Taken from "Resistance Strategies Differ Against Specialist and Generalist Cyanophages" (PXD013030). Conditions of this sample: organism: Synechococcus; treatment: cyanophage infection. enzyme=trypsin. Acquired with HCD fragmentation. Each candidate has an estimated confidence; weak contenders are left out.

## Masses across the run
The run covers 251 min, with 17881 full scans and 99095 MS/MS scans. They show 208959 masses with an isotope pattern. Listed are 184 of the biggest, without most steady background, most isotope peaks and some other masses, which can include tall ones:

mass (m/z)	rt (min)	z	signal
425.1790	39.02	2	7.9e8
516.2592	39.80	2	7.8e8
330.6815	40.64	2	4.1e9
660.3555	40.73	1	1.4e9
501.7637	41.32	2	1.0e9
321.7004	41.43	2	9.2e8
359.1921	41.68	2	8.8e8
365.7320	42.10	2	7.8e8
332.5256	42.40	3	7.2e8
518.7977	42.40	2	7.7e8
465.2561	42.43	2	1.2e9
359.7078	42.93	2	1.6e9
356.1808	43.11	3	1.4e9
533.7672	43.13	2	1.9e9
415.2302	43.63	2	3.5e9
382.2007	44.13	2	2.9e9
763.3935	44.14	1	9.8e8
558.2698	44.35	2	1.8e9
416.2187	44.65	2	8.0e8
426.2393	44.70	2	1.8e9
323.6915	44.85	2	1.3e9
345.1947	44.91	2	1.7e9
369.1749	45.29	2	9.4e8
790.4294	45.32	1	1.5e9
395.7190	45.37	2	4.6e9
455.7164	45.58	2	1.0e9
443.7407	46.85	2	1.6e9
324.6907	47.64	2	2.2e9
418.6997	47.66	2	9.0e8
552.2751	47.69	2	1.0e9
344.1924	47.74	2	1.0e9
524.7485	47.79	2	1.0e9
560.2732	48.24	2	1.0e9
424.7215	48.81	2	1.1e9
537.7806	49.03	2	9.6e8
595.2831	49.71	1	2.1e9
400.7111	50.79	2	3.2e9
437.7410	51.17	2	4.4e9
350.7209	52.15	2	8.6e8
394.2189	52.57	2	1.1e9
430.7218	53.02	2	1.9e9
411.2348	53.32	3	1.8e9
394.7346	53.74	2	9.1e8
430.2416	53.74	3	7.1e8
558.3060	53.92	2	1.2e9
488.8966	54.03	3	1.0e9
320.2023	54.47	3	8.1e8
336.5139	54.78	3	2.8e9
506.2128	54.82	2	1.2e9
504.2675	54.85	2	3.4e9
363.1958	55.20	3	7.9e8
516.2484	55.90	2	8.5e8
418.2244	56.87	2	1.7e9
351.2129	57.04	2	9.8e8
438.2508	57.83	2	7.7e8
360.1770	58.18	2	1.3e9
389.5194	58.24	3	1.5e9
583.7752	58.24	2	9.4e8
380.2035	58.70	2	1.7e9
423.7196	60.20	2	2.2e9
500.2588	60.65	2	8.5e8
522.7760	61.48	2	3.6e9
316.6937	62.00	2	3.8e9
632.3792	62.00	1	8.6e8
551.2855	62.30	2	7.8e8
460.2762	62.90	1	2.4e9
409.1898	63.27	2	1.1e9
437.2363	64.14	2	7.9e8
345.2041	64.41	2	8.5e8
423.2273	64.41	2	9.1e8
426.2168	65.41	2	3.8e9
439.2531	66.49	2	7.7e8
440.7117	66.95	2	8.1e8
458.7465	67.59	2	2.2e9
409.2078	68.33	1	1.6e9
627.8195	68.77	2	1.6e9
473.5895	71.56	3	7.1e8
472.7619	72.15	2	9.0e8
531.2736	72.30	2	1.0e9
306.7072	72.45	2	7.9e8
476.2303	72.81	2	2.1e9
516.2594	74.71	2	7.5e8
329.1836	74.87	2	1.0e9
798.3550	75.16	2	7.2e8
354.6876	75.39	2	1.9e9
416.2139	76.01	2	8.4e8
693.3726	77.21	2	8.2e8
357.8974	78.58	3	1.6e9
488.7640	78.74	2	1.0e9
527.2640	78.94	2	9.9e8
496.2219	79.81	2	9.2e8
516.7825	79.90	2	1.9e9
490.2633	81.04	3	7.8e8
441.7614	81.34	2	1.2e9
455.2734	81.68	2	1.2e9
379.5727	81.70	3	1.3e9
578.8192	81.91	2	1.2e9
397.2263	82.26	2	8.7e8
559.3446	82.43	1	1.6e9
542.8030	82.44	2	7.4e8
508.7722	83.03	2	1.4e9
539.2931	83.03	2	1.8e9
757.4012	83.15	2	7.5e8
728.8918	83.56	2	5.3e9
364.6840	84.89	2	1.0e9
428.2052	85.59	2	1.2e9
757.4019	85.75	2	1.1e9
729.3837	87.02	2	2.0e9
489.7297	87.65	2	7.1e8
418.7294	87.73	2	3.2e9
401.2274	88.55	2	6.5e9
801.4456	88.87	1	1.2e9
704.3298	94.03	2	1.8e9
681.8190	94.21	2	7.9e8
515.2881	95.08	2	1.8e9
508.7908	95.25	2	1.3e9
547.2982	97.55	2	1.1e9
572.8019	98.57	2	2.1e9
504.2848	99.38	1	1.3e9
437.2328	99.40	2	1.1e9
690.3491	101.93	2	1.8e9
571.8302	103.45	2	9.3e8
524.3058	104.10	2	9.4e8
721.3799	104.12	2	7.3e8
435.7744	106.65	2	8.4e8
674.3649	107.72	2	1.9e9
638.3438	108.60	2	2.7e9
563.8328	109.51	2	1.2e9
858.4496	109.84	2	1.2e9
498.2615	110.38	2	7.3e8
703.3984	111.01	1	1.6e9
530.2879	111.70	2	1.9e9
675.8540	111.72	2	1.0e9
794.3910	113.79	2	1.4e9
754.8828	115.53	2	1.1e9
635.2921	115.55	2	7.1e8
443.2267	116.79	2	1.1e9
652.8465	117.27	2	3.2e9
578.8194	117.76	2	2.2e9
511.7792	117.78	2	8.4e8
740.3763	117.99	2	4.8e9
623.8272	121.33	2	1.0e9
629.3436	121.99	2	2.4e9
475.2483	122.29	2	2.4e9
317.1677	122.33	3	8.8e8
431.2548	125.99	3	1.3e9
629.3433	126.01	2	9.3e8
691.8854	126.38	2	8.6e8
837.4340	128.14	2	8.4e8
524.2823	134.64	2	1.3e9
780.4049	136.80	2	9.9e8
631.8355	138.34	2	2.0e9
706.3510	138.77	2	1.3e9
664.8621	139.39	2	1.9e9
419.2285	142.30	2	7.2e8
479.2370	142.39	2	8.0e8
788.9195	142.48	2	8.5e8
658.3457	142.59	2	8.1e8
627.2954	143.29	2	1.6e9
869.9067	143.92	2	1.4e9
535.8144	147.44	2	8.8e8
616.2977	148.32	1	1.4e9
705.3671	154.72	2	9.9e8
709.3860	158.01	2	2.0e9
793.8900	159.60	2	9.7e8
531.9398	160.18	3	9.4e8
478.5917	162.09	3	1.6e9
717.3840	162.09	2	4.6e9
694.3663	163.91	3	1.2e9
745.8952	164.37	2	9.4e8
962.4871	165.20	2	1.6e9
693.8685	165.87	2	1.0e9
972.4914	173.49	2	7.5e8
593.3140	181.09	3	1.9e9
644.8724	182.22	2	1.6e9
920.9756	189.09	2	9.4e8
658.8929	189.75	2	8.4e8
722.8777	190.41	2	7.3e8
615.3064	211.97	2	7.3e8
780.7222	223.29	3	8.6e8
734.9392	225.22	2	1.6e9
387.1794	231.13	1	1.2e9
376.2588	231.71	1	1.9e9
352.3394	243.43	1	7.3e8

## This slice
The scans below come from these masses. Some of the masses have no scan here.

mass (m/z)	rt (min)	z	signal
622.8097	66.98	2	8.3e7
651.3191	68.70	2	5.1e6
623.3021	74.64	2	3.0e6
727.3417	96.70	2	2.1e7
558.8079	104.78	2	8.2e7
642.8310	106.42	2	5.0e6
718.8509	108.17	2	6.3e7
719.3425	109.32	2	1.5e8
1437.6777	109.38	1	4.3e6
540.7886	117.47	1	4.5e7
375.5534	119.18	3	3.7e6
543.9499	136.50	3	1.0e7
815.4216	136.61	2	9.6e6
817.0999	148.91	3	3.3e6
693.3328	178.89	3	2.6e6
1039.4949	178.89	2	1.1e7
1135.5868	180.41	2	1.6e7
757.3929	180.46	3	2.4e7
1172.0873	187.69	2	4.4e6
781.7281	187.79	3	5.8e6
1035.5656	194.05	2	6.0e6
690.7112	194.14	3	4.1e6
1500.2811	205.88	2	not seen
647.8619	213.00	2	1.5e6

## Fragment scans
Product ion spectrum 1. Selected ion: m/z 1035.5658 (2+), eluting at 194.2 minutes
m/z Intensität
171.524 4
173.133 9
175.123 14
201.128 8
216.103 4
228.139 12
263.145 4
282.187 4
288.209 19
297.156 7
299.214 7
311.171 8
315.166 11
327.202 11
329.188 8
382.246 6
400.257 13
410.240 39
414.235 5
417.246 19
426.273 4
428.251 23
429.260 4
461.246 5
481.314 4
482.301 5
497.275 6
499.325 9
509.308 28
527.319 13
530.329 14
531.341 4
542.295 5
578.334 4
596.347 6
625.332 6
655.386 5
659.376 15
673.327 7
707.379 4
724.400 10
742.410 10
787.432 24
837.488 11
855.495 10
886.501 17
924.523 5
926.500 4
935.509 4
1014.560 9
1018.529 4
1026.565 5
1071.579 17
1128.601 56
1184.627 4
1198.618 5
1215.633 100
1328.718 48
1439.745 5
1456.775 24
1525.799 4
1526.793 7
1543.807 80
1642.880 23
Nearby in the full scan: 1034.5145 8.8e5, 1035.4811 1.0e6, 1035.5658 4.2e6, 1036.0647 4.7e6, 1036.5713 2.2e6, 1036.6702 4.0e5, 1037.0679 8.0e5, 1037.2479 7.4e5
Suggested sequence: TVGGLVSQLSGGQVQELELR
ID confidence: 99%
Matched peaks: 417.246: y3 +ELR; 530.329: y4 +L; 659.376: y5 +E; 787.432: y6 +Q; 886.501: y7 +V; 1014.560: y8 +Q; 1071.579: y9 +G; 1128.601: y10 +G; 1215.633: y11 +S; 1328.718: y12 +L; 1456.775: y13 +Q; 1543.807: y14 +S; 1642.880: y15 +V; 935.509: y18^2 +GGL; 315.166: b4; 428.251: b5 +L; 527.319: b6 +V; 742.410: b8 +SQ; 855.495: b9 +L; 1184.627: b13; 1198.618: y11-NH3; 1439.745: y13-NH3; 1525.799: y14-H2O; 1526.793: y14-NH3; 926.500: y18-H2O^2; 297.156: b4-H2O; 410.240: b5-H2O; 509.308: b6-H2O; 596.347: b7-H2O; 724.400: b8-H2O; 837.488: b9-H2O; 924.523: b10-H2O; 400.257: a5; 499.325: a6; 1026.565: p-H2O^2; 327.202: int. VGGL

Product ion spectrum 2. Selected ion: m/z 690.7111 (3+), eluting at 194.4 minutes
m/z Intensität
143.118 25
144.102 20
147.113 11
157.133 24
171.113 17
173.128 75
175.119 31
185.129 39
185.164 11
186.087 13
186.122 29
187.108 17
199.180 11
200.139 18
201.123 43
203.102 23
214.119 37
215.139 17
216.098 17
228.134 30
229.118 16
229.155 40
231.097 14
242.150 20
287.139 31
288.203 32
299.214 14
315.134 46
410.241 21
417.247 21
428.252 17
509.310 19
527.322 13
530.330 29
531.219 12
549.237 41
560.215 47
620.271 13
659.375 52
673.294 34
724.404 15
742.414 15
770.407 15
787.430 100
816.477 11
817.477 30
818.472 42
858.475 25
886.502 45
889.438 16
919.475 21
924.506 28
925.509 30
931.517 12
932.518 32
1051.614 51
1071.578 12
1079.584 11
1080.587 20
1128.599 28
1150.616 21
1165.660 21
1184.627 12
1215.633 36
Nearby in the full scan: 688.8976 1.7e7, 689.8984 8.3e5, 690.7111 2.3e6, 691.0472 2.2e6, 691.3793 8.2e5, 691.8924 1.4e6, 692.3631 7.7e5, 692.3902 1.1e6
Same neutral mass as scan 1, at another charge and at about the same time. The peaks in common include scan 1's y3, y4, y5, y6, y7, y9, y10 and y11.
Suggested sequence: TVGGLVSQLSGGQVQELELR
ID confidence: 99%
Matched peaks: 175.119: y1 +R; 288.203: y2 +L; 417.247: y3 +E; 530.330: y4 +L; 659.375: y5 +E; 787.430: y6 +Q; 886.502: y7 +V; 1071.578: y9 +GQ; 1128.599: y10 +G; 1215.633: y11 +S; 201.123: b2 +TV; 428.252: b5 +GGL; 527.322: b6 +V; 742.414: b8 +SQ; 1184.627: b13; 770.407: y6-NH3; 410.241: b5-H2O; 509.310: b6-H2O; 724.404: b8-H2O; 924.506: b10-H2O; 173.128: a2; 143.118: int. GL-CO; 171.113: int. GL; 186.087: int. GQ; 187.108: int. VS; 200.139: int. QV-CO; 214.119: int. VGG; 216.098: int. SQ; 228.134: int. QV; 242.150: int. QL; 925.509: b10-H2O 13C

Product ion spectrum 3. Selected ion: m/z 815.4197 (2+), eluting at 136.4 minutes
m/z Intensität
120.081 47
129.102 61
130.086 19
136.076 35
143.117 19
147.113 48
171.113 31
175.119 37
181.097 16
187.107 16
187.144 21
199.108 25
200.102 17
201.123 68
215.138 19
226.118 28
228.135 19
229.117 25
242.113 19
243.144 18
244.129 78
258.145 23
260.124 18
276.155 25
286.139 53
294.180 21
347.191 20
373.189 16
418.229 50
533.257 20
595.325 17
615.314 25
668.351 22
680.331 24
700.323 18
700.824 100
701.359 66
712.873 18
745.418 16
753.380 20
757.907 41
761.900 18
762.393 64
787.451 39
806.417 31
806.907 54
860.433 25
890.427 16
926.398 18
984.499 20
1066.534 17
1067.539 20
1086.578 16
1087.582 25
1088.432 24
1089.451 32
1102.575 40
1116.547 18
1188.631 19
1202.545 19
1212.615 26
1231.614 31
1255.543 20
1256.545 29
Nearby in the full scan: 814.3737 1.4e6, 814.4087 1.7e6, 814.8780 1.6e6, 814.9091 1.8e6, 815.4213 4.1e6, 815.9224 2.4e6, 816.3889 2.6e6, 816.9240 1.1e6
Suggested sequence: DLGLENKDVLDAAEK
ID confidence: 99%
Matched peaks: 147.113: y1 +K; 276.155: y2 +E; 347.191: y3 +A; 418.229: y4 +A; 533.257: y5 +D; 745.418: y7 +VL; 860.433: y8 +D; 1102.575: y10 +NK; 1231.614: y11 +E; 701.359: y13^2 +GL; 757.907: y14^2 +L; 229.117: b2 +DL; 286.139: b3 +G; 984.499: b9; 1212.615: b11 +LD; 129.102: y1-H2O; 130.086: y1-NH3; 753.380: b7-NH3; 201.123: a2; 258.145: a3; 806.417: p-H2O^2; 806.907: p-NH3^2

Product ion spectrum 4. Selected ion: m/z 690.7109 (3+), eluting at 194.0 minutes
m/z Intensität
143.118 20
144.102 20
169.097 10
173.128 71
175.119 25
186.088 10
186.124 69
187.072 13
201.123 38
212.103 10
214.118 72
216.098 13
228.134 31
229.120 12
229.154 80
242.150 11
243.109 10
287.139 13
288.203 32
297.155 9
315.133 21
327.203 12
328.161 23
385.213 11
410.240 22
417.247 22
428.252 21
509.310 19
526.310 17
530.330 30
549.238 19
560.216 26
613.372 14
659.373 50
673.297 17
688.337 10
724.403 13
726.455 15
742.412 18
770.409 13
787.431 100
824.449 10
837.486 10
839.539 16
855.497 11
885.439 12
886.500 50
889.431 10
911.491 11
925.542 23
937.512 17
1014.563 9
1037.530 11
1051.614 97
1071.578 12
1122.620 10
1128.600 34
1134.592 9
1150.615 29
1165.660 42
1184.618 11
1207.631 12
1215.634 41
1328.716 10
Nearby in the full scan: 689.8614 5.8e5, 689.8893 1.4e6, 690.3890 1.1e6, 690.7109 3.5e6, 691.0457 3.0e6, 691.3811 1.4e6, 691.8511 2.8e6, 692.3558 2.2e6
Same precursor as scan 2 and at about the same time. Shared peaks include that scan's y3, y4, y5, y6, y7, y9, y10 and y11.
Suggested sequence: TVGGLVSQLSGGQVQELELR
ID confidence: 99%
Matched peaks: 175.119: y1 +R; 288.203: y2 +L; 417.247: y3 +E; 530.330: y4 +L; 659.373: y5 +E; 787.431: y6 +Q; 886.500: y7 +V; 1014.563: y8 +Q; 1071.578: y9 +G; 1128.600: y10 +G; 1215.634: y11 +S; 1328.716: y12 +L; 201.123: b2 +TV; 428.252: b5 +GGL; 742.412: b8 +VSQ; 855.497: b9 +L; 1184.618: b13; 770.409: y6-NH3; 385.213: y6-H2O^2; 297.155: b4-H2O; 410.240: b5-H2O; 509.310: b6-H2O; 724.403: b8-H2O; 837.486: b9-H2O; 173.128: a2; 186.088: int. GQ; 214.118: int. VGG; 216.098: int. SQ; 228.134: int. QV; 242.150: int. QL; 243.109: int. GGQ; 327.203: int. VGGL

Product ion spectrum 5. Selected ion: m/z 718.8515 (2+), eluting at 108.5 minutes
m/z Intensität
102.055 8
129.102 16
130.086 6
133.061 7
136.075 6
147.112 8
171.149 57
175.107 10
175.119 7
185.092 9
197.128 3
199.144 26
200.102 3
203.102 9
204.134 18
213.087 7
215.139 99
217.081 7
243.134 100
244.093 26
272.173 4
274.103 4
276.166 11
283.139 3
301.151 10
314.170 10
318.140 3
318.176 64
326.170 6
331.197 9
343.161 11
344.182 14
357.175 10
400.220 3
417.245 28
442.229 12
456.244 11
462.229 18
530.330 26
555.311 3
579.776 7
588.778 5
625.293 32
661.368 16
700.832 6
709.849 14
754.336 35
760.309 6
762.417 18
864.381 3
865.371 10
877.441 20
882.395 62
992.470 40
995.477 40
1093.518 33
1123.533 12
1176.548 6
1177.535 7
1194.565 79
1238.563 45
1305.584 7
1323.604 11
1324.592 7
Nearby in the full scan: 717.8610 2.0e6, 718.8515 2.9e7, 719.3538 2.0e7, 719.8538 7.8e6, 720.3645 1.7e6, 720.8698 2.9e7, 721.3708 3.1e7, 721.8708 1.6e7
Suggested sequence: IETTDDTMLVNGK
ID confidence: 99%
Matched peaks: 147.112: y1 +K; 204.134: y2 +G; 318.176: y3 +N; 417.245: y4 +V; 530.330: y5 +L; 661.368: y6 +M; 762.417: y7 +T; 877.441: y8 +D; 992.470: y9 +D; 1093.518: y10 +T; 1194.565: y11 +T; 1323.604: y12 +E; 243.134: b2 +IE; 344.182: b3 +T; 129.102: y1-H2O; 130.086: y1-NH3; 301.151: y3-NH3; 400.220: y4-NH3; 1176.548: y11-H2O; 1177.535: y11-NH3; 588.778: y11-H2O^2; 326.170: b3-H2O; 215.139: a2; 709.849: p-H2O^2; 175.107: int. TT-CO; 185.092: int. TT-H2O; 203.102: int. TT; 217.081: int. TD; 102.055: E immonium

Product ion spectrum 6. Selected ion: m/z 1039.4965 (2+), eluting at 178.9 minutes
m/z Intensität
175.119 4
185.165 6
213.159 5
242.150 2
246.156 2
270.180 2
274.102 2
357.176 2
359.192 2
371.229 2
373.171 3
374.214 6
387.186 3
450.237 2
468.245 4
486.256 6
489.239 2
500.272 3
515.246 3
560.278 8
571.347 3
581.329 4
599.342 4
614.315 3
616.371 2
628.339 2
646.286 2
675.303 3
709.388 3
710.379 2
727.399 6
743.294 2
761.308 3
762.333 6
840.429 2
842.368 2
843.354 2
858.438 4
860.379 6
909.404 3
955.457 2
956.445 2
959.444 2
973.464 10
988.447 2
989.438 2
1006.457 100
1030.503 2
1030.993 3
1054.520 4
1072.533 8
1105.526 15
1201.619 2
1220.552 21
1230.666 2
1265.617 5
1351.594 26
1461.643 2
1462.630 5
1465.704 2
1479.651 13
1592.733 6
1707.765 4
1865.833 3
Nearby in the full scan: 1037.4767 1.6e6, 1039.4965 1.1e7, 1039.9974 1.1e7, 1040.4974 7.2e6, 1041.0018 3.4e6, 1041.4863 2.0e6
Suggested sequence: LVGTDLQMDVPFSDADQAR
ID confidence: 99%
Matched peaks: 175.119: y1 +R; 246.156: y2 +A; 374.214: y3 +Q; 489.239: y4 +D; 560.278: y5 +A; 675.303: y6 +D; 762.333: y7 +S; 909.404: y8 +F; 1006.457: y9 +P; 1105.526: y10 +V; 1220.552: y11 +D; 1351.594: y12 +M; 1479.651: y13 +Q; 1592.733: y14 +L; 1707.765: y15 +D; 1865.833: y17 +GT; 213.159: b2 +LV; 270.180: b3 +G; 371.229: b4 +T; 486.256: b5 +D; 599.342: b6 +L; 727.399: b7 +Q; 858.438: b8 +M; 973.464: b9 +D; 1072.533: b10 +V; 988.447: y9-H2O; 989.438: y9-NH3; 1461.643: y13-H2O; 1462.630: y13-NH3; 468.245: b5-H2O; 581.329: b6-H2O; 709.388: b7-H2O; 840.429: b8-H2O; 955.457: b9-H2O; 956.445: b9-NH3; 1054.520: b10-H2O; 185.165: a2; 571.347: a6; 242.150: int. LQ; 274.102: int. GTD; 357.176: int. DLQ; 373.171: int. VGTD; 387.186: int. GTDL

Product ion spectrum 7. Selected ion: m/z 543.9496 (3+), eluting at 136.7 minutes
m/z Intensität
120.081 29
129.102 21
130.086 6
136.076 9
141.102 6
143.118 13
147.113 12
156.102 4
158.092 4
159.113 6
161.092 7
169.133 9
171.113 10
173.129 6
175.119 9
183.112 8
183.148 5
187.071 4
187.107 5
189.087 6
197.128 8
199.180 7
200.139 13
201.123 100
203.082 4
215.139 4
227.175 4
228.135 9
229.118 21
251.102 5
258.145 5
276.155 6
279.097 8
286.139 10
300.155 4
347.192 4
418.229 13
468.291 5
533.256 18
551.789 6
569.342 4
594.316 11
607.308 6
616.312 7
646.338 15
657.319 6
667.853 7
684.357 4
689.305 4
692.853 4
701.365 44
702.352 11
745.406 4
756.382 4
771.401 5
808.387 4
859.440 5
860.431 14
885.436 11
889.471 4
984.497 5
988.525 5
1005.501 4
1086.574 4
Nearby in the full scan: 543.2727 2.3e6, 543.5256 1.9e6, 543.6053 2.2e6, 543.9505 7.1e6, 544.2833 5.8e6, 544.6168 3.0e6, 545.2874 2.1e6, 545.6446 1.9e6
The same neutral mass as scan 3, at another charge and at about the same time. The peaks in common include scan 3's y1, y2, y3, y4, y5, y7, y8 and y13^2.
Suggested sequence: DLGLENKDVLDAAEK
ID confidence: 99%
Matched peaks: 147.113: y1 +K; 276.155: y2 +E; 347.192: y3 +A; 418.229: y4 +A; 533.256: y5 +D; 646.338: y6 +L; 745.406: y7 +V; 860.431: y8 +D; 988.525: y9 +K; 551.789: y10^2 +N; 616.312: y11^2 +E; 701.365: y13^2 +GL; 229.118: b2 +DL; 286.139: b3 +G; 885.436: b8; 984.497: b9 +V; 129.102: y1-H2O; 130.086: y1-NH3; 607.308: y11-H2O^2; 692.853: y13-NH3^2; 201.123: a2; 258.145: a3; 143.118: int. LG-CO; 171.113: int. LG; 187.071: int. DA; 300.155: int. GLE

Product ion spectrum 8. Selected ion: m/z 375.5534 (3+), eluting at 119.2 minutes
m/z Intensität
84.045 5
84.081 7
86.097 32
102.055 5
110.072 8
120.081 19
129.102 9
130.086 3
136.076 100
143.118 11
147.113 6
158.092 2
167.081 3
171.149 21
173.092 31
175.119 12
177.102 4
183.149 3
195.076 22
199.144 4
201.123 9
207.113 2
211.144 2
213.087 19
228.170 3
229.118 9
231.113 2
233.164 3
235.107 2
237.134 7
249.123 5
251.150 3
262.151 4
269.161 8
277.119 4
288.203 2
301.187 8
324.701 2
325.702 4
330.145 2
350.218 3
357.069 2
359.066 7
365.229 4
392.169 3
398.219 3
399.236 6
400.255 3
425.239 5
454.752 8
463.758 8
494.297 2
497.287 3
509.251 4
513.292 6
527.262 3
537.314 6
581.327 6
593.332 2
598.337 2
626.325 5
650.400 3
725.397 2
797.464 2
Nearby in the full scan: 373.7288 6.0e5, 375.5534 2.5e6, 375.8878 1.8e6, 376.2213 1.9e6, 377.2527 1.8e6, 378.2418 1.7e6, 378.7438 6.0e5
Suggested sequence: VVEFLHVKPG
ID confidence: 99%
Matched peaks: 173.092: y2 +PG; 301.187: y3 +K; 400.255: y4 +V; 537.314: y5 +H; 269.161: y5^2; 650.400: y6 +L; 325.702: y6^2; 797.464: y7 +F; 399.236: y7^2; 463.758: y8^2 +E; 513.292: y9^2 +V; 199.144: b2 +VV; 725.397: b6; 454.752: y8-H2O^2; 171.149: a2; 350.218: int. LHV; 365.229: int. HVK; 398.219: int. FLH; 497.287: int. FLHV; 527.262: int. EFLH; 84.045: E-H2O immonium; 84.081: K-NH3 immonium; 86.097: L/I immonium; 102.055: E immonium; 110.072: H immonium; 120.081: F immonium

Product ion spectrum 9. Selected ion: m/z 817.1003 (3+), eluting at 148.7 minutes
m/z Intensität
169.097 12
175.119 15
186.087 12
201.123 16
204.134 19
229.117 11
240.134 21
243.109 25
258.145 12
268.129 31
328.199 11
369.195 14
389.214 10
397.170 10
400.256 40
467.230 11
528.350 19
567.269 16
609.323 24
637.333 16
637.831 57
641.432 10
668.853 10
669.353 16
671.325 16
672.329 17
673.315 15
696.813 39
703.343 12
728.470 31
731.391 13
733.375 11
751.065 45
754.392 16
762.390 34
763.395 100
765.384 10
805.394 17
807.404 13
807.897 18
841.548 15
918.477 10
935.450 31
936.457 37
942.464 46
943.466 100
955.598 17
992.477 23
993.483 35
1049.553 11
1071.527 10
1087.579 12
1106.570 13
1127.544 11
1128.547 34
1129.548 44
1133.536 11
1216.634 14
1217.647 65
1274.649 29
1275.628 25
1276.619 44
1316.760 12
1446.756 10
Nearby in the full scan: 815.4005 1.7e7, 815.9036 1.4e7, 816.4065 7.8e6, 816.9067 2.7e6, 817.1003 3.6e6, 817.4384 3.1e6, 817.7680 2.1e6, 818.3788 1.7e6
Suggested sequence: TPHGVNAQQAEVDFNLSIKPVGK
ID confidence: 90%
Matched peaks: 204.134: y2 +GK; 400.256: y4 +PV; 528.350: y5 +K; 641.432: y6 +I; 728.470: y7 +S; 841.548: y8 +L; 955.598: y9 +N; 1316.760: y12 +VDF; 751.065: y21^3; 805.394: b8; 467.230: b9^2 +Q; 1133.536: b11 +AE; 567.269: b11^2

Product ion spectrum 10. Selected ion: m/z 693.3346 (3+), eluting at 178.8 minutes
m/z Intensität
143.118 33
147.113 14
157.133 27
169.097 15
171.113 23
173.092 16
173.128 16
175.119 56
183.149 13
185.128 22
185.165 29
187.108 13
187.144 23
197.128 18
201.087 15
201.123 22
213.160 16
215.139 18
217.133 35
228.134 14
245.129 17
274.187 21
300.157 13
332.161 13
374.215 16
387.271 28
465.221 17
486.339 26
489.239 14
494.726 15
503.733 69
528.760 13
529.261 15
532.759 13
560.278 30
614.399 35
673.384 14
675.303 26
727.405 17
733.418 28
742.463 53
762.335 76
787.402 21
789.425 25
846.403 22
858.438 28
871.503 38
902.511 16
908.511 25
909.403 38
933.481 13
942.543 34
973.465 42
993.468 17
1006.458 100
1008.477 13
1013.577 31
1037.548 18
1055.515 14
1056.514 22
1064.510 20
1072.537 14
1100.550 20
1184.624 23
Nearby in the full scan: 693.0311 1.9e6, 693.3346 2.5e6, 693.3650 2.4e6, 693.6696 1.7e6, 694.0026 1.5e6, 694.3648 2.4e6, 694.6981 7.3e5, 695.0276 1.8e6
Same neutral mass as scan 6, at another charge and at about the same time. The peaks in common include scan 6's y1, y3, y4, y5, y6, y7, y8 and y9.
Suggested sequence: LVGTDLQMDVPFSDADQAR
ID confidence: 99%
Matched peaks: 175.119: y1 +R; 374.215: y3 +QA; 489.239: y4 +D; 245.129: y4^2; 560.278: y5 +A; 675.303: y6 +D; 762.335: y7 +S; 909.403: y8 +F; 1006.458: y9 +P; 503.733: y9^2; 213.160: b2 +LV; 727.405: b7; 858.438: b8 +M; 973.465: b9 +D; 1072.537: b10 +V; 494.726: y9-H2O^2; 1055.515: b10-NH3; 185.165: a2; 332.161: int. PFS

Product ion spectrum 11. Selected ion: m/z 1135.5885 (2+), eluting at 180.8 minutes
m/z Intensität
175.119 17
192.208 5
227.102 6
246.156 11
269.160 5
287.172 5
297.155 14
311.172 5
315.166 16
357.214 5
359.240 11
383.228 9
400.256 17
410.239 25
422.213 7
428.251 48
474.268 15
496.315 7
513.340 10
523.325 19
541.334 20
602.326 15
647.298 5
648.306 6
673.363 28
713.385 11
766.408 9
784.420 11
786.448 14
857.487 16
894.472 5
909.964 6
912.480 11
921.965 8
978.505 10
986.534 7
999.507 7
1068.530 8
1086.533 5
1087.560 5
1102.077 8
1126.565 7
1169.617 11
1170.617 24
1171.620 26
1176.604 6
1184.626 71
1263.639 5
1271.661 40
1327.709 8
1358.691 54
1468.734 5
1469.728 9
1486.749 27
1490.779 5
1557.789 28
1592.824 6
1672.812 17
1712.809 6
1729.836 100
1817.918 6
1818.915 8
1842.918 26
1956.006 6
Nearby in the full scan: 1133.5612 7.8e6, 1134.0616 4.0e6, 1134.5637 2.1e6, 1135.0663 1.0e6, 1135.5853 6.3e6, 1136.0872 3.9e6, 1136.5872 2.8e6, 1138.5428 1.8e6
Suggested sequence: AGSVLIGDAQSSPTEALAQDIAR
ID confidence: 99%
Matched peaks: 175.119: y1 +R; 246.156: y2 +A; 359.240: y3 +I; 474.268: y4 +D; 602.326: y5 +Q; 673.363: y6 +A; 786.448: y7 +L; 857.487: y8 +A; 986.534: y9 +E; 1184.626: y11 +PT; 1271.661: y12 +S; 1358.691: y13 +S; 1486.749: y14 +Q; 1557.789: y15 +A; 1672.812: y16 +D; 1729.836: y17 +G; 1842.918: y18 +I; 921.965: y18^2; 1956.006: y19 +L; 978.505: y19^2; 315.166: b4; 428.251: b5 +L; 541.334: b6 +I; 713.385: b8 +GD; 784.420: b9 +A; 912.480: b10 +Q; 999.507: b11 +S; 1086.533: b12 +S; 1468.734: y14-H2O; 1469.728: y14-NH3; 1712.809: y17-NH3; 297.155: b4-H2O; 410.239: b5-H2O; 523.325: b6-H2O; 766.408: b9-H2O; 894.472: b10-H2O; 1068.530: b12-H2O; 287.172: a4; 400.256: a5; 513.340: a6; 357.214: int. GSVL

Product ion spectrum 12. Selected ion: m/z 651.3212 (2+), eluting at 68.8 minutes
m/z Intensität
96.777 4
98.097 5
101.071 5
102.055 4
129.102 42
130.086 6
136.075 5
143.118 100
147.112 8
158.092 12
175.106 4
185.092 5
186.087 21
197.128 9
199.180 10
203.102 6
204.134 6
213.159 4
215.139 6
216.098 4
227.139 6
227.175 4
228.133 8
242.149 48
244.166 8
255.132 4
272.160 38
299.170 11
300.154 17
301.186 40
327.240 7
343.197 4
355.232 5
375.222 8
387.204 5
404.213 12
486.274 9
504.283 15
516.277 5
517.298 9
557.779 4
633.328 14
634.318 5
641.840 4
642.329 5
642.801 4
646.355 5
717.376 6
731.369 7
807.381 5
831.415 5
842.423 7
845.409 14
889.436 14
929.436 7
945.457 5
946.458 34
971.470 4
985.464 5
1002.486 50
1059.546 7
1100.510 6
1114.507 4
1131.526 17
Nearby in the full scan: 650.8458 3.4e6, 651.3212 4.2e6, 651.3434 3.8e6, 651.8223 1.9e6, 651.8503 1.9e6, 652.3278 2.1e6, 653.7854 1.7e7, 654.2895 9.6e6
Suggested sequence: (cam)-LEGNNAELGAEK
ID confidence: 80%
Matched peaks: 147.112: y1 +K; 404.213: y4 +GAE; 517.298: y5 +L; 717.376: y7 +AE; 831.415: y8 +N; 945.457: y9 +N; 1002.486: y10 +G; 1131.526: y11 +E; 300.154: b2 +(cam)-LE; 129.102: y1-H2O; 130.086: y1-NH3; 985.464: y10-NH3; 1114.507: y11-NH3; 143.118: a1; 272.160: a2; 642.801: p-NH3^2; 242.149: int. LGA; 102.055: E immonium

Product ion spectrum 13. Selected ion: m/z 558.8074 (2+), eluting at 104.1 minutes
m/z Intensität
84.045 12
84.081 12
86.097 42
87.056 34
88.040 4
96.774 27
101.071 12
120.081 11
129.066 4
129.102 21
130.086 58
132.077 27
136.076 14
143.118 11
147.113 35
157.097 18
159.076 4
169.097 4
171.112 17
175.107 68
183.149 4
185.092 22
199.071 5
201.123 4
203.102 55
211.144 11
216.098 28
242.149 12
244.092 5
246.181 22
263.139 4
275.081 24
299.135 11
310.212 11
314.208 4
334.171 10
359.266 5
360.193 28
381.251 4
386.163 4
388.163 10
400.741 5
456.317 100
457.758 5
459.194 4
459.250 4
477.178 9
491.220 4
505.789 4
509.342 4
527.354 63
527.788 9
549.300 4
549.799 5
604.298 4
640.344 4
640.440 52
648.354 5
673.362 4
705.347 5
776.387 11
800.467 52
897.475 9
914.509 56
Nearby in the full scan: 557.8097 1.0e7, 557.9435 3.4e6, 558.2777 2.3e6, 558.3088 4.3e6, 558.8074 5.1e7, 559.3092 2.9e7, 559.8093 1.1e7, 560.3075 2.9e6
Suggested sequence: TTNC(cam)LAPIVK
ID confidence: 99%
Matched peaks: 147.113: y1 +K; 246.181: y2 +V; 359.266: y3 +I; 456.317: y4 +P; 527.354: y5 +A; 640.440: y6 +L; 800.467: y7 +C(cam); 400.741: y7^2; 914.509: y8 +N; 457.758: y8^2; 203.102: b2 +TT; 477.178: b4 +NC(cam); 129.102: y1-H2O; 130.086: y1-NH3; 897.475: y8-NH3; 185.092: b2-H2O; 299.135: b3-H2O; 175.107: a2; 549.799: p-H2O^2; 169.097: int. AP; 183.149: int. PI-CO; 211.144: int. PI; 216.098: int. TN; 275.081: int. NC(cam); 310.212: int. PIV; 381.251: int. APIV; 388.163: int. NC(cam)L; 84.081: K-NH3 immonium; 86.097: L/I immonium; 87.056: N immonium

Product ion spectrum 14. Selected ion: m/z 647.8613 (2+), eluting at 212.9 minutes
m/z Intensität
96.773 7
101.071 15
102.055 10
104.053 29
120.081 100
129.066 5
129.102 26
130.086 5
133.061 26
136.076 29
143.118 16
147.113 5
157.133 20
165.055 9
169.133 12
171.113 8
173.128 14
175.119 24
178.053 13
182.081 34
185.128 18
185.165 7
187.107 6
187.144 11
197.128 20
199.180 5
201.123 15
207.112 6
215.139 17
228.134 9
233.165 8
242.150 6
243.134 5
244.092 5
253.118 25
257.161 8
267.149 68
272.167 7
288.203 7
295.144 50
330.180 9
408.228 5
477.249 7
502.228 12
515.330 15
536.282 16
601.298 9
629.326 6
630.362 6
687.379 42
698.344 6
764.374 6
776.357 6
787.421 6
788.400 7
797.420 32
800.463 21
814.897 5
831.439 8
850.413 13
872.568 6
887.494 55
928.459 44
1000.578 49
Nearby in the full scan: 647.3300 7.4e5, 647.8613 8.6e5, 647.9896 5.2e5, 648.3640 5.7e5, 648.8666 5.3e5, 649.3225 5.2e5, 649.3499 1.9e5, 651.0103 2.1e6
Suggested sequence: FFLSLGDNLLR
ID confidence: 99%
Matched peaks: 175.119: y1 +R; 288.203: y2 +L; 515.330: y4 +NL; 630.362: y5 +D; 687.379: y6 +G; 800.463: y7 +L; 887.494: y8 +S; 1000.578: y9 +L; 295.144: b2 +FF; 408.228: b3 +L; 477.249: b4-H2O; 267.149: a2; 143.118: int. LG-CO; 171.113: int. LG; 173.128: int. LS-CO; 201.123: int. LS; 228.134: int. NL; 120.081: F immonium

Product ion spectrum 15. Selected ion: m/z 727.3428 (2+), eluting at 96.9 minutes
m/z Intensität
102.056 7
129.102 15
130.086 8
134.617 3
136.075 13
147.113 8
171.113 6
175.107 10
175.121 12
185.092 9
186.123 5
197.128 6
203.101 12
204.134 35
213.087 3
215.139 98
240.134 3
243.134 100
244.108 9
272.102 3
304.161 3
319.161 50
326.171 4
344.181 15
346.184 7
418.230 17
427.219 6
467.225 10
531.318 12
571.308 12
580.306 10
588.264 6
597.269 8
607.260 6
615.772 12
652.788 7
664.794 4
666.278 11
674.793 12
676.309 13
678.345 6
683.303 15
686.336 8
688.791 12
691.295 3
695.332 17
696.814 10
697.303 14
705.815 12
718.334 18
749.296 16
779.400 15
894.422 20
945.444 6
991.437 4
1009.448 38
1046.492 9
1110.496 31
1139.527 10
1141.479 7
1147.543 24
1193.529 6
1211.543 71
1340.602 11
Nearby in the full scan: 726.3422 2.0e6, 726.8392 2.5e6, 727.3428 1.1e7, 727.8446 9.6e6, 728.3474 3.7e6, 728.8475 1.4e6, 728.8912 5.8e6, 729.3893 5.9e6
Relative to scan 5, the neutral mass is about 16.98 Da heavier. Shared peaks include scan 5's b2, b3, y1 and y2. Shifted by that mass: scan 5's y6 to 678.345, y7 to 779.400, y8 to 894.422, y9 to 1009.448, y10 to 1110.496.
Suggested sequence: IETTDDTM(ox)LVN(deam)GK
ID confidence: 99%
Matched peaks: 147.113: y1 +K; 204.134: y2 +G; 319.161: y3 +N(deam); 418.230: y4 +V; 531.318: y5 +L; 678.345: y6 +M(ox); 779.400: y7 +T; 894.422: y8 +D; 1009.448: y9 +D; 1110.496: y10 +T; 1211.543: y11 +T; 243.134: b2 +IE; 344.181: b3 +T; 129.102: y1-H2O; 130.086: y1-NH3; 186.123: y2-H2O; 991.437: y9-H2O; 1046.492: y10-CH4SO; 1147.543: y11-CH4SO; 1193.529: y11-H2O; 597.269: y11-H2O^2; 326.171: b3-H2O; 427.219: b4-H2O; 215.139: a2; 718.334: p-H2O^2; 175.107: int. TT-CO; 185.092: int. TT-H2O; 203.101: int. TT; 102.056: E immonium

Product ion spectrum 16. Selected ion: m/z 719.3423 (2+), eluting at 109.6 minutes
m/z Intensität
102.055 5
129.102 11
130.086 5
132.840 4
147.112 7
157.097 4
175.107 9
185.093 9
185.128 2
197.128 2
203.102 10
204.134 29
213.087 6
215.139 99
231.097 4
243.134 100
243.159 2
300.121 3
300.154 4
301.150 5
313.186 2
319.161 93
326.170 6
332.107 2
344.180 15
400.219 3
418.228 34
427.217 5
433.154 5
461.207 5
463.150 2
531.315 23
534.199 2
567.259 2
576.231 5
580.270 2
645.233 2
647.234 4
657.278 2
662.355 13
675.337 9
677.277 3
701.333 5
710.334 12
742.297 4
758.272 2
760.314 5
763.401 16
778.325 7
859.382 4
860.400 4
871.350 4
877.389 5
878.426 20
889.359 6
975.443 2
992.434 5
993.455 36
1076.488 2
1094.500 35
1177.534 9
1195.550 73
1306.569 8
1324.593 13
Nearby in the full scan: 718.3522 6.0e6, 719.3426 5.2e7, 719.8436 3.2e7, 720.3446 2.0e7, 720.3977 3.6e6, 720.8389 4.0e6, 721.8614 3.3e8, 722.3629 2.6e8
Compared with scan 5, this peptide measures about 0.98 Da heavier. Shared peaks include scan 5's b2, b3, y1 and y2. Moved by the same mass: that scan's y3 to 319.161, y4 to 418.228, y5 to 531.315, y6 to 662.355, y7 to 763.401.
Suggested sequence: IETTDDTMLVN(deam)GK
ID confidence: 99%
Matched peaks: 147.112: y1 +K; 204.134: y2 +G; 319.161: y3 +N(deam); 418.228: y4 +V; 531.315: y5 +L; 662.355: y6 +M; 763.401: y7 +T; 878.426: y8 +D; 993.455: y9 +D; 1094.500: y10 +T; 1195.550: y11 +T; 1324.593: y12 +E; 243.134: b2 +IE; 344.180: b3 +T; 129.102: y1-H2O; 130.086: y1-NH3; 301.150: y3-H2O; 400.219: y4-H2O; 975.443: y9-H2O; 1076.488: y10-H2O; 1177.534: y11-H2O; 326.170: b3-H2O; 427.217: b4-H2O; 657.278: b6-H2O; 889.359: b8-H2O; 215.139: a2; 710.334: p-H2O^2; 175.107: int. TT-CO; 185.093: int. TT-H2O; 203.102: int. TT; 213.087: int. ET-H2O; 231.097: int. ET; 332.107: int. TDD; 433.154: int. TTDD; 461.207: int. DTML; 463.150: int. DDTM; 102.055: E immonium

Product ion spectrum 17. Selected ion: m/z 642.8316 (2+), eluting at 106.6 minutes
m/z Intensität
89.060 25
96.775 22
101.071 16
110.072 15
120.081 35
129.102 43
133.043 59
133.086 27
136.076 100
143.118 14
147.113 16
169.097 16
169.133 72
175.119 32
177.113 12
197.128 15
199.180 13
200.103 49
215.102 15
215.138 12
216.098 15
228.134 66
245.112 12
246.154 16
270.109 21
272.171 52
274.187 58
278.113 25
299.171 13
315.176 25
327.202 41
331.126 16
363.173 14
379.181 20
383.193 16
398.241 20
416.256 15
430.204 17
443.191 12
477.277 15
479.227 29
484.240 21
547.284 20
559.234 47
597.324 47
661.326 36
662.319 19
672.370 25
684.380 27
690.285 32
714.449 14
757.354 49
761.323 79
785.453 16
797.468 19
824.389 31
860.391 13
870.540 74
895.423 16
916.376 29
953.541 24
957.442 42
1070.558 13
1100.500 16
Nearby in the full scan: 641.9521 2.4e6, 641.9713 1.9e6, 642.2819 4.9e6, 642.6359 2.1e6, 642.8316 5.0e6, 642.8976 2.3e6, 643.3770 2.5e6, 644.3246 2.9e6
Suggested sequence: VDSDALNQAVPR
ID confidence: 75%
Matched peaks: 175.119: y1 +R; 272.171: y2 +P; 684.380: y6; 797.468: y7 +L; 1070.558: y10 +SDA; 215.102: b2 +VD; 101.071: Q immonium

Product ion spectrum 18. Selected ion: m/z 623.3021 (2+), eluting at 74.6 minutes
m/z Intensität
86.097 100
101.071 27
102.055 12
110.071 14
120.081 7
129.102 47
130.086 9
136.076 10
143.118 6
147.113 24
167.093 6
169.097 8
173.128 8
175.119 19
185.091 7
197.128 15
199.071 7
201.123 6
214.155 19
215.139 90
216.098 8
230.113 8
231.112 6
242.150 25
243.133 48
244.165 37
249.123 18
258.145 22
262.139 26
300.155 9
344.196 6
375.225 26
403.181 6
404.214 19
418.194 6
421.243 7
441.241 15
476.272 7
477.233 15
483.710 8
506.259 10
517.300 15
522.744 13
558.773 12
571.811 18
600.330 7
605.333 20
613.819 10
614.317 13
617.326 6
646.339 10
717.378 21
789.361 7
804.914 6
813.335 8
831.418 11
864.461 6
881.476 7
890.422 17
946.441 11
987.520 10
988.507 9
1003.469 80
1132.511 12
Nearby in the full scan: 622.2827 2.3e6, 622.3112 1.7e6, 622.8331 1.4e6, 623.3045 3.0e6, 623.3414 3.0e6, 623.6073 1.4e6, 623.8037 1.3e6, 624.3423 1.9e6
Suggested sequence: LEGN(deam)NAELGAEK
ID confidence: 95%
Matched peaks: 147.113: y1 +K; 404.214: y4 +GAE; 517.300: y5 +L; 646.339: y6 +E; 717.378: y7 +A; 831.418: y8 +N; 946.441: y9 +N(deam); 1003.469: y10 +G; 1132.511: y11 +E; 243.133: b2 +LE; 300.155: b3 +G; 129.102: y1-H2O; 130.086: y1-NH3; 258.145: y2-H2O; 215.139: a2; 242.150: int. LGA; 86.097: L/I immonium; 102.055: E immonium

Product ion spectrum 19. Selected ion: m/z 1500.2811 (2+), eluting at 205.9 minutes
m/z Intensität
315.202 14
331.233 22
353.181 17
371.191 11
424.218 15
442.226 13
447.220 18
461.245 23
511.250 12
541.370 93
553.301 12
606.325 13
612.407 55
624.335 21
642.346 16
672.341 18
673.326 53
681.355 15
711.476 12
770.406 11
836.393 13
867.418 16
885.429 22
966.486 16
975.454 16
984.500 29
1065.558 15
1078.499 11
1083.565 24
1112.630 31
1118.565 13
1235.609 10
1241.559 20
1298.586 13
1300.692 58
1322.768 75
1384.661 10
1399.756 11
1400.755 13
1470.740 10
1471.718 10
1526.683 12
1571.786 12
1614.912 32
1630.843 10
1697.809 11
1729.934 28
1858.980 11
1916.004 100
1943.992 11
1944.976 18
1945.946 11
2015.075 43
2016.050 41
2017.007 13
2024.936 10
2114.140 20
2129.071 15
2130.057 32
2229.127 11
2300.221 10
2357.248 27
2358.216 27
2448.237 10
Suggested sequence: AQLDAASLVGGAGDAATEVPGASLAEVNFPAK selected as M+2
ID confidence: 55%
Matched peaks: 315.202: y3 +PAK; 1300.692: y13; 1399.756: y14 +V; 1943.992: y20; 2129.071: y23 +GGA; 770.406: b8; 1697.809: b19; 966.486: b11-NH3; 1400.755: y14 13C; 2130.057: y23 13C

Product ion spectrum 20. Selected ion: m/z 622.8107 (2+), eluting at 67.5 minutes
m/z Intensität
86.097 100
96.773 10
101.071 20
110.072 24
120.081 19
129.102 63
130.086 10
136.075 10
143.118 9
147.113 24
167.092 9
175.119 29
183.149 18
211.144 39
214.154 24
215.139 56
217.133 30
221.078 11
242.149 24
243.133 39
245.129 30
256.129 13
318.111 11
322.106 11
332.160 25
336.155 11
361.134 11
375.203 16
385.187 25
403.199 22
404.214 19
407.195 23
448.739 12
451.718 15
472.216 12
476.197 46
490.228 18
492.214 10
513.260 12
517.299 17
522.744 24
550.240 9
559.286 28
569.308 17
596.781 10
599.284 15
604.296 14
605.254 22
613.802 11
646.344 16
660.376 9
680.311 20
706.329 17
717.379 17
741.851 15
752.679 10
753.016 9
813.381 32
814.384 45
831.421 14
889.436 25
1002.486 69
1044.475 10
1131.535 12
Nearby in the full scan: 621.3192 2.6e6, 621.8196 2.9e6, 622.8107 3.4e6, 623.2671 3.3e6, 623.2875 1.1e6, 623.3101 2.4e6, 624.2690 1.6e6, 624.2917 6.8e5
Against scan 18, the neutral mass is about 0.98 Da lighter. Recurring here: scan 18's b2, y1, y4, y5, y6, y7 and y8. Moved by the same mass: scan 18's y10 to 1002.486, y11 to 1131.535.
Suggested sequence: LEGNNAELGAEK
ID confidence: 99%
Matched peaks: 147.113: y1 +K; 404.214: y4 +GAE; 517.299: y5 +L; 646.344: y6 +E; 717.379: y7 +A; 831.421: y8 +N; 1002.486: y10 +GN; 1131.535: y11 +E; 243.133: b2 +LE; 599.284: b6; 129.102: y1-H2O; 130.086: y1-NH3; 215.139: a2; 613.802: p-H2O^2; 242.149: int. LGA; 86.097: L/I immonium

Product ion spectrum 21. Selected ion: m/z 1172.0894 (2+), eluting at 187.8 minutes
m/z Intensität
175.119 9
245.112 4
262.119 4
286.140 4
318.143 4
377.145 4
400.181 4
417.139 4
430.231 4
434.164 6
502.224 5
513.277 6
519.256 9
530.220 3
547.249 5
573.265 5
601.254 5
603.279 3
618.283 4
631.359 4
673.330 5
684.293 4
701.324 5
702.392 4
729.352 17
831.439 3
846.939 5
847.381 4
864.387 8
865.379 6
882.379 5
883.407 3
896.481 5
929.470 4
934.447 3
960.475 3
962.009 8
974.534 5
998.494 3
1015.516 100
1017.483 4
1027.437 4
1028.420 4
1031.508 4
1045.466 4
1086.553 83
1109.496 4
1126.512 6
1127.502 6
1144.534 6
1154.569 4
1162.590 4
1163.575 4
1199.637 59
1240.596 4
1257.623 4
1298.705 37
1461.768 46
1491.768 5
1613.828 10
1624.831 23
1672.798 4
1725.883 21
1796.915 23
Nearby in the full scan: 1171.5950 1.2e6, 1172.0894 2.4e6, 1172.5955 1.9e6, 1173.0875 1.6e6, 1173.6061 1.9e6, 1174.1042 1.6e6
Suggested sequence: FNDGIATYYVIAPSEASANLAR
ID confidence: 99%
Matched peaks: 175.119: y1 +R; 631.359: y6; 702.392: y7 +A; 831.439: y8 +E; 1015.516: y10 +PS; 1086.553: y11 +A; 1199.637: y12 +I; 1298.705: y13 +V; 1461.768: y14 +Y; 1624.831: y15 +Y; 1725.883: y16 +T; 1796.915: y17 +A; 262.119: b2 +FN; 377.145: b3 +D; 434.164: b4 +G; 547.249: b5 +I; 618.283: b6 +A; 1045.466: b9 +TYY; 1144.534: b10 +V; 1257.623: b11 +I; 998.494: y10-NH3; 417.139: b4-NH3; 530.220: b5-NH3; 701.324: b7-H2O; 864.387: b8-H2O; 865.379: b8-NH3; 1126.512: b10-H2O; 1127.502: b10-NH3; 1240.596: b11-NH3; 519.256: a5; 1163.575: p-NH3^2; 286.140: int. DGI; 400.181: int. NDGI

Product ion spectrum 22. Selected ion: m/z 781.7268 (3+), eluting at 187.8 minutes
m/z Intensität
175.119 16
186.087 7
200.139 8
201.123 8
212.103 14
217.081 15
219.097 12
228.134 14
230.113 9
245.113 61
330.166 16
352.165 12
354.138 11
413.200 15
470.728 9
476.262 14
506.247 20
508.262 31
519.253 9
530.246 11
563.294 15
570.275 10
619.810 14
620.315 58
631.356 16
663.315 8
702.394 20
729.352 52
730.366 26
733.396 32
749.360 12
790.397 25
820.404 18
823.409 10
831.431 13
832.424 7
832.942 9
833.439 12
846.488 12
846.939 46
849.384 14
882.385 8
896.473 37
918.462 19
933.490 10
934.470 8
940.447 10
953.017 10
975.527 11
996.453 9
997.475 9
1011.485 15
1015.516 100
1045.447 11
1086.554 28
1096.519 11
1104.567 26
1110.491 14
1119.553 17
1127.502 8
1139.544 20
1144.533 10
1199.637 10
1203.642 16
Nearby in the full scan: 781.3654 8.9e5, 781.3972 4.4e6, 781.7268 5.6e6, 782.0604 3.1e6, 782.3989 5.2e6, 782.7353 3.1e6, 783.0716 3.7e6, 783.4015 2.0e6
The same neutral mass as scan 21, at another charge and at about the same time. Recurring here: scan 21's b10, y1, y6, y7, y8, y10, y11 and y12.
Suggested sequence: FNDGIATYYVIAPSEASANLAR
ID confidence: 90%
Matched peaks: 175.119: y1 +R; 631.356: y6; 702.394: y7 +A; 831.431: y8 +E; 918.462: y9 +S; 1015.516: y10 +P; 508.262: y10^2; 1086.554: y11 +A; 1199.637: y12 +I; 1144.533: b10; 1127.502: b10-NH3; 212.103: int. ASA-H2O; 230.113: int. ASA

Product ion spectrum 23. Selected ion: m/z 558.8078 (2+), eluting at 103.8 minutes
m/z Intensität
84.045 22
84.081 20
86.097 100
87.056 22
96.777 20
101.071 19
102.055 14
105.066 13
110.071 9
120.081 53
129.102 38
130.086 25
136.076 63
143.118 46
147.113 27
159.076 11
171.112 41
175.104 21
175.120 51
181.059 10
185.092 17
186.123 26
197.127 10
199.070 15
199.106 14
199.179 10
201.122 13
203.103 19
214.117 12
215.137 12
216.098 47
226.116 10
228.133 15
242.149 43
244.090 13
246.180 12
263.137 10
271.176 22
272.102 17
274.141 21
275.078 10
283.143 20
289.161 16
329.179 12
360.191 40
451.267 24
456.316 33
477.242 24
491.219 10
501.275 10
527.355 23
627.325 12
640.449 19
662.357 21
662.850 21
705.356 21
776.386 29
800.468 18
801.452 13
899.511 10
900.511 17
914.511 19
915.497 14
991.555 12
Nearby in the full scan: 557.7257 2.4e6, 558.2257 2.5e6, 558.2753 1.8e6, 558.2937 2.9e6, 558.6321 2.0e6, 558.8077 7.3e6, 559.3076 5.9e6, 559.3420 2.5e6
The same precursor as scan 13 and at about the same time. The peaks in common include that scan's b2, y1, y2, y4, y5, y7 and y8.
Suggested sequence: TTNC(cam)LAPIVK
ID confidence: 99%
Matched peaks: 147.113: y1 +K; 246.180: y2 +V; 456.316: y4 +PI; 527.355: y5 +A; 800.468: y7 +C(cam)L; 914.511: y8 +N; 203.103: b2 +TT; 129.102: y1-H2O; 130.086: y1-NH3; 185.092: b2-H2O; 84.081: K-NH3 immonium; 86.097: L/I immonium; 87.056: N immonium

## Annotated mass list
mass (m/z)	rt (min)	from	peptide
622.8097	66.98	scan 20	LEGNNAELGAEK
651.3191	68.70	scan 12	(cam)-LEGNNAELGAEK (uncertain)
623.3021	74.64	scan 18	LEGN(deam)NAELGAEK
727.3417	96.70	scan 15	IETTDDTM(ox)LVN(deam)GK
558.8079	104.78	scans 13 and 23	TTNC(cam)LAPIVK
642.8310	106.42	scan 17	VDSDALNQAVPR (uncertain)
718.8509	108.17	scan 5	IETTDDTMLVNGK
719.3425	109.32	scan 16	IETTDDTMLVN(deam)GK
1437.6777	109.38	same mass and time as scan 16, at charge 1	IETTDDTMLVN(deam)GK
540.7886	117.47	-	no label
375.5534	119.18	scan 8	VVEFLHVKPG
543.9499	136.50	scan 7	DLGLENKDVLDAAEK
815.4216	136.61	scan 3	DLGLENKDVLDAAEK
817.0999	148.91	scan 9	TPHGVNAQQAEVDFNLSIKPVGK
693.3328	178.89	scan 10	LVGTDLQMDVPFSDADQAR
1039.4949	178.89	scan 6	LVGTDLQMDVPFSDADQAR
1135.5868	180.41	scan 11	AGSVLIGDAQSSPTEALAQDIAR
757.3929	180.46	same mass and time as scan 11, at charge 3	AGSVLIGDAQSSPTEALAQDIAR
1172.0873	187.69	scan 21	FNDGIATYYVIAPSEASANLAR
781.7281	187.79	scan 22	FNDGIATYYVIAPSEASANLAR
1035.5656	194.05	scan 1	TVGGLVSQLSGGQVQELELR
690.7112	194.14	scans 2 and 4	TVGGLVSQLSGGQVQELELR
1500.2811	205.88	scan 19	AQLDAASLVGGAGDAATEVPGASLAEVNFPAK selected as M+2 (uncertain)
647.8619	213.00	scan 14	FFLSLGDNLLR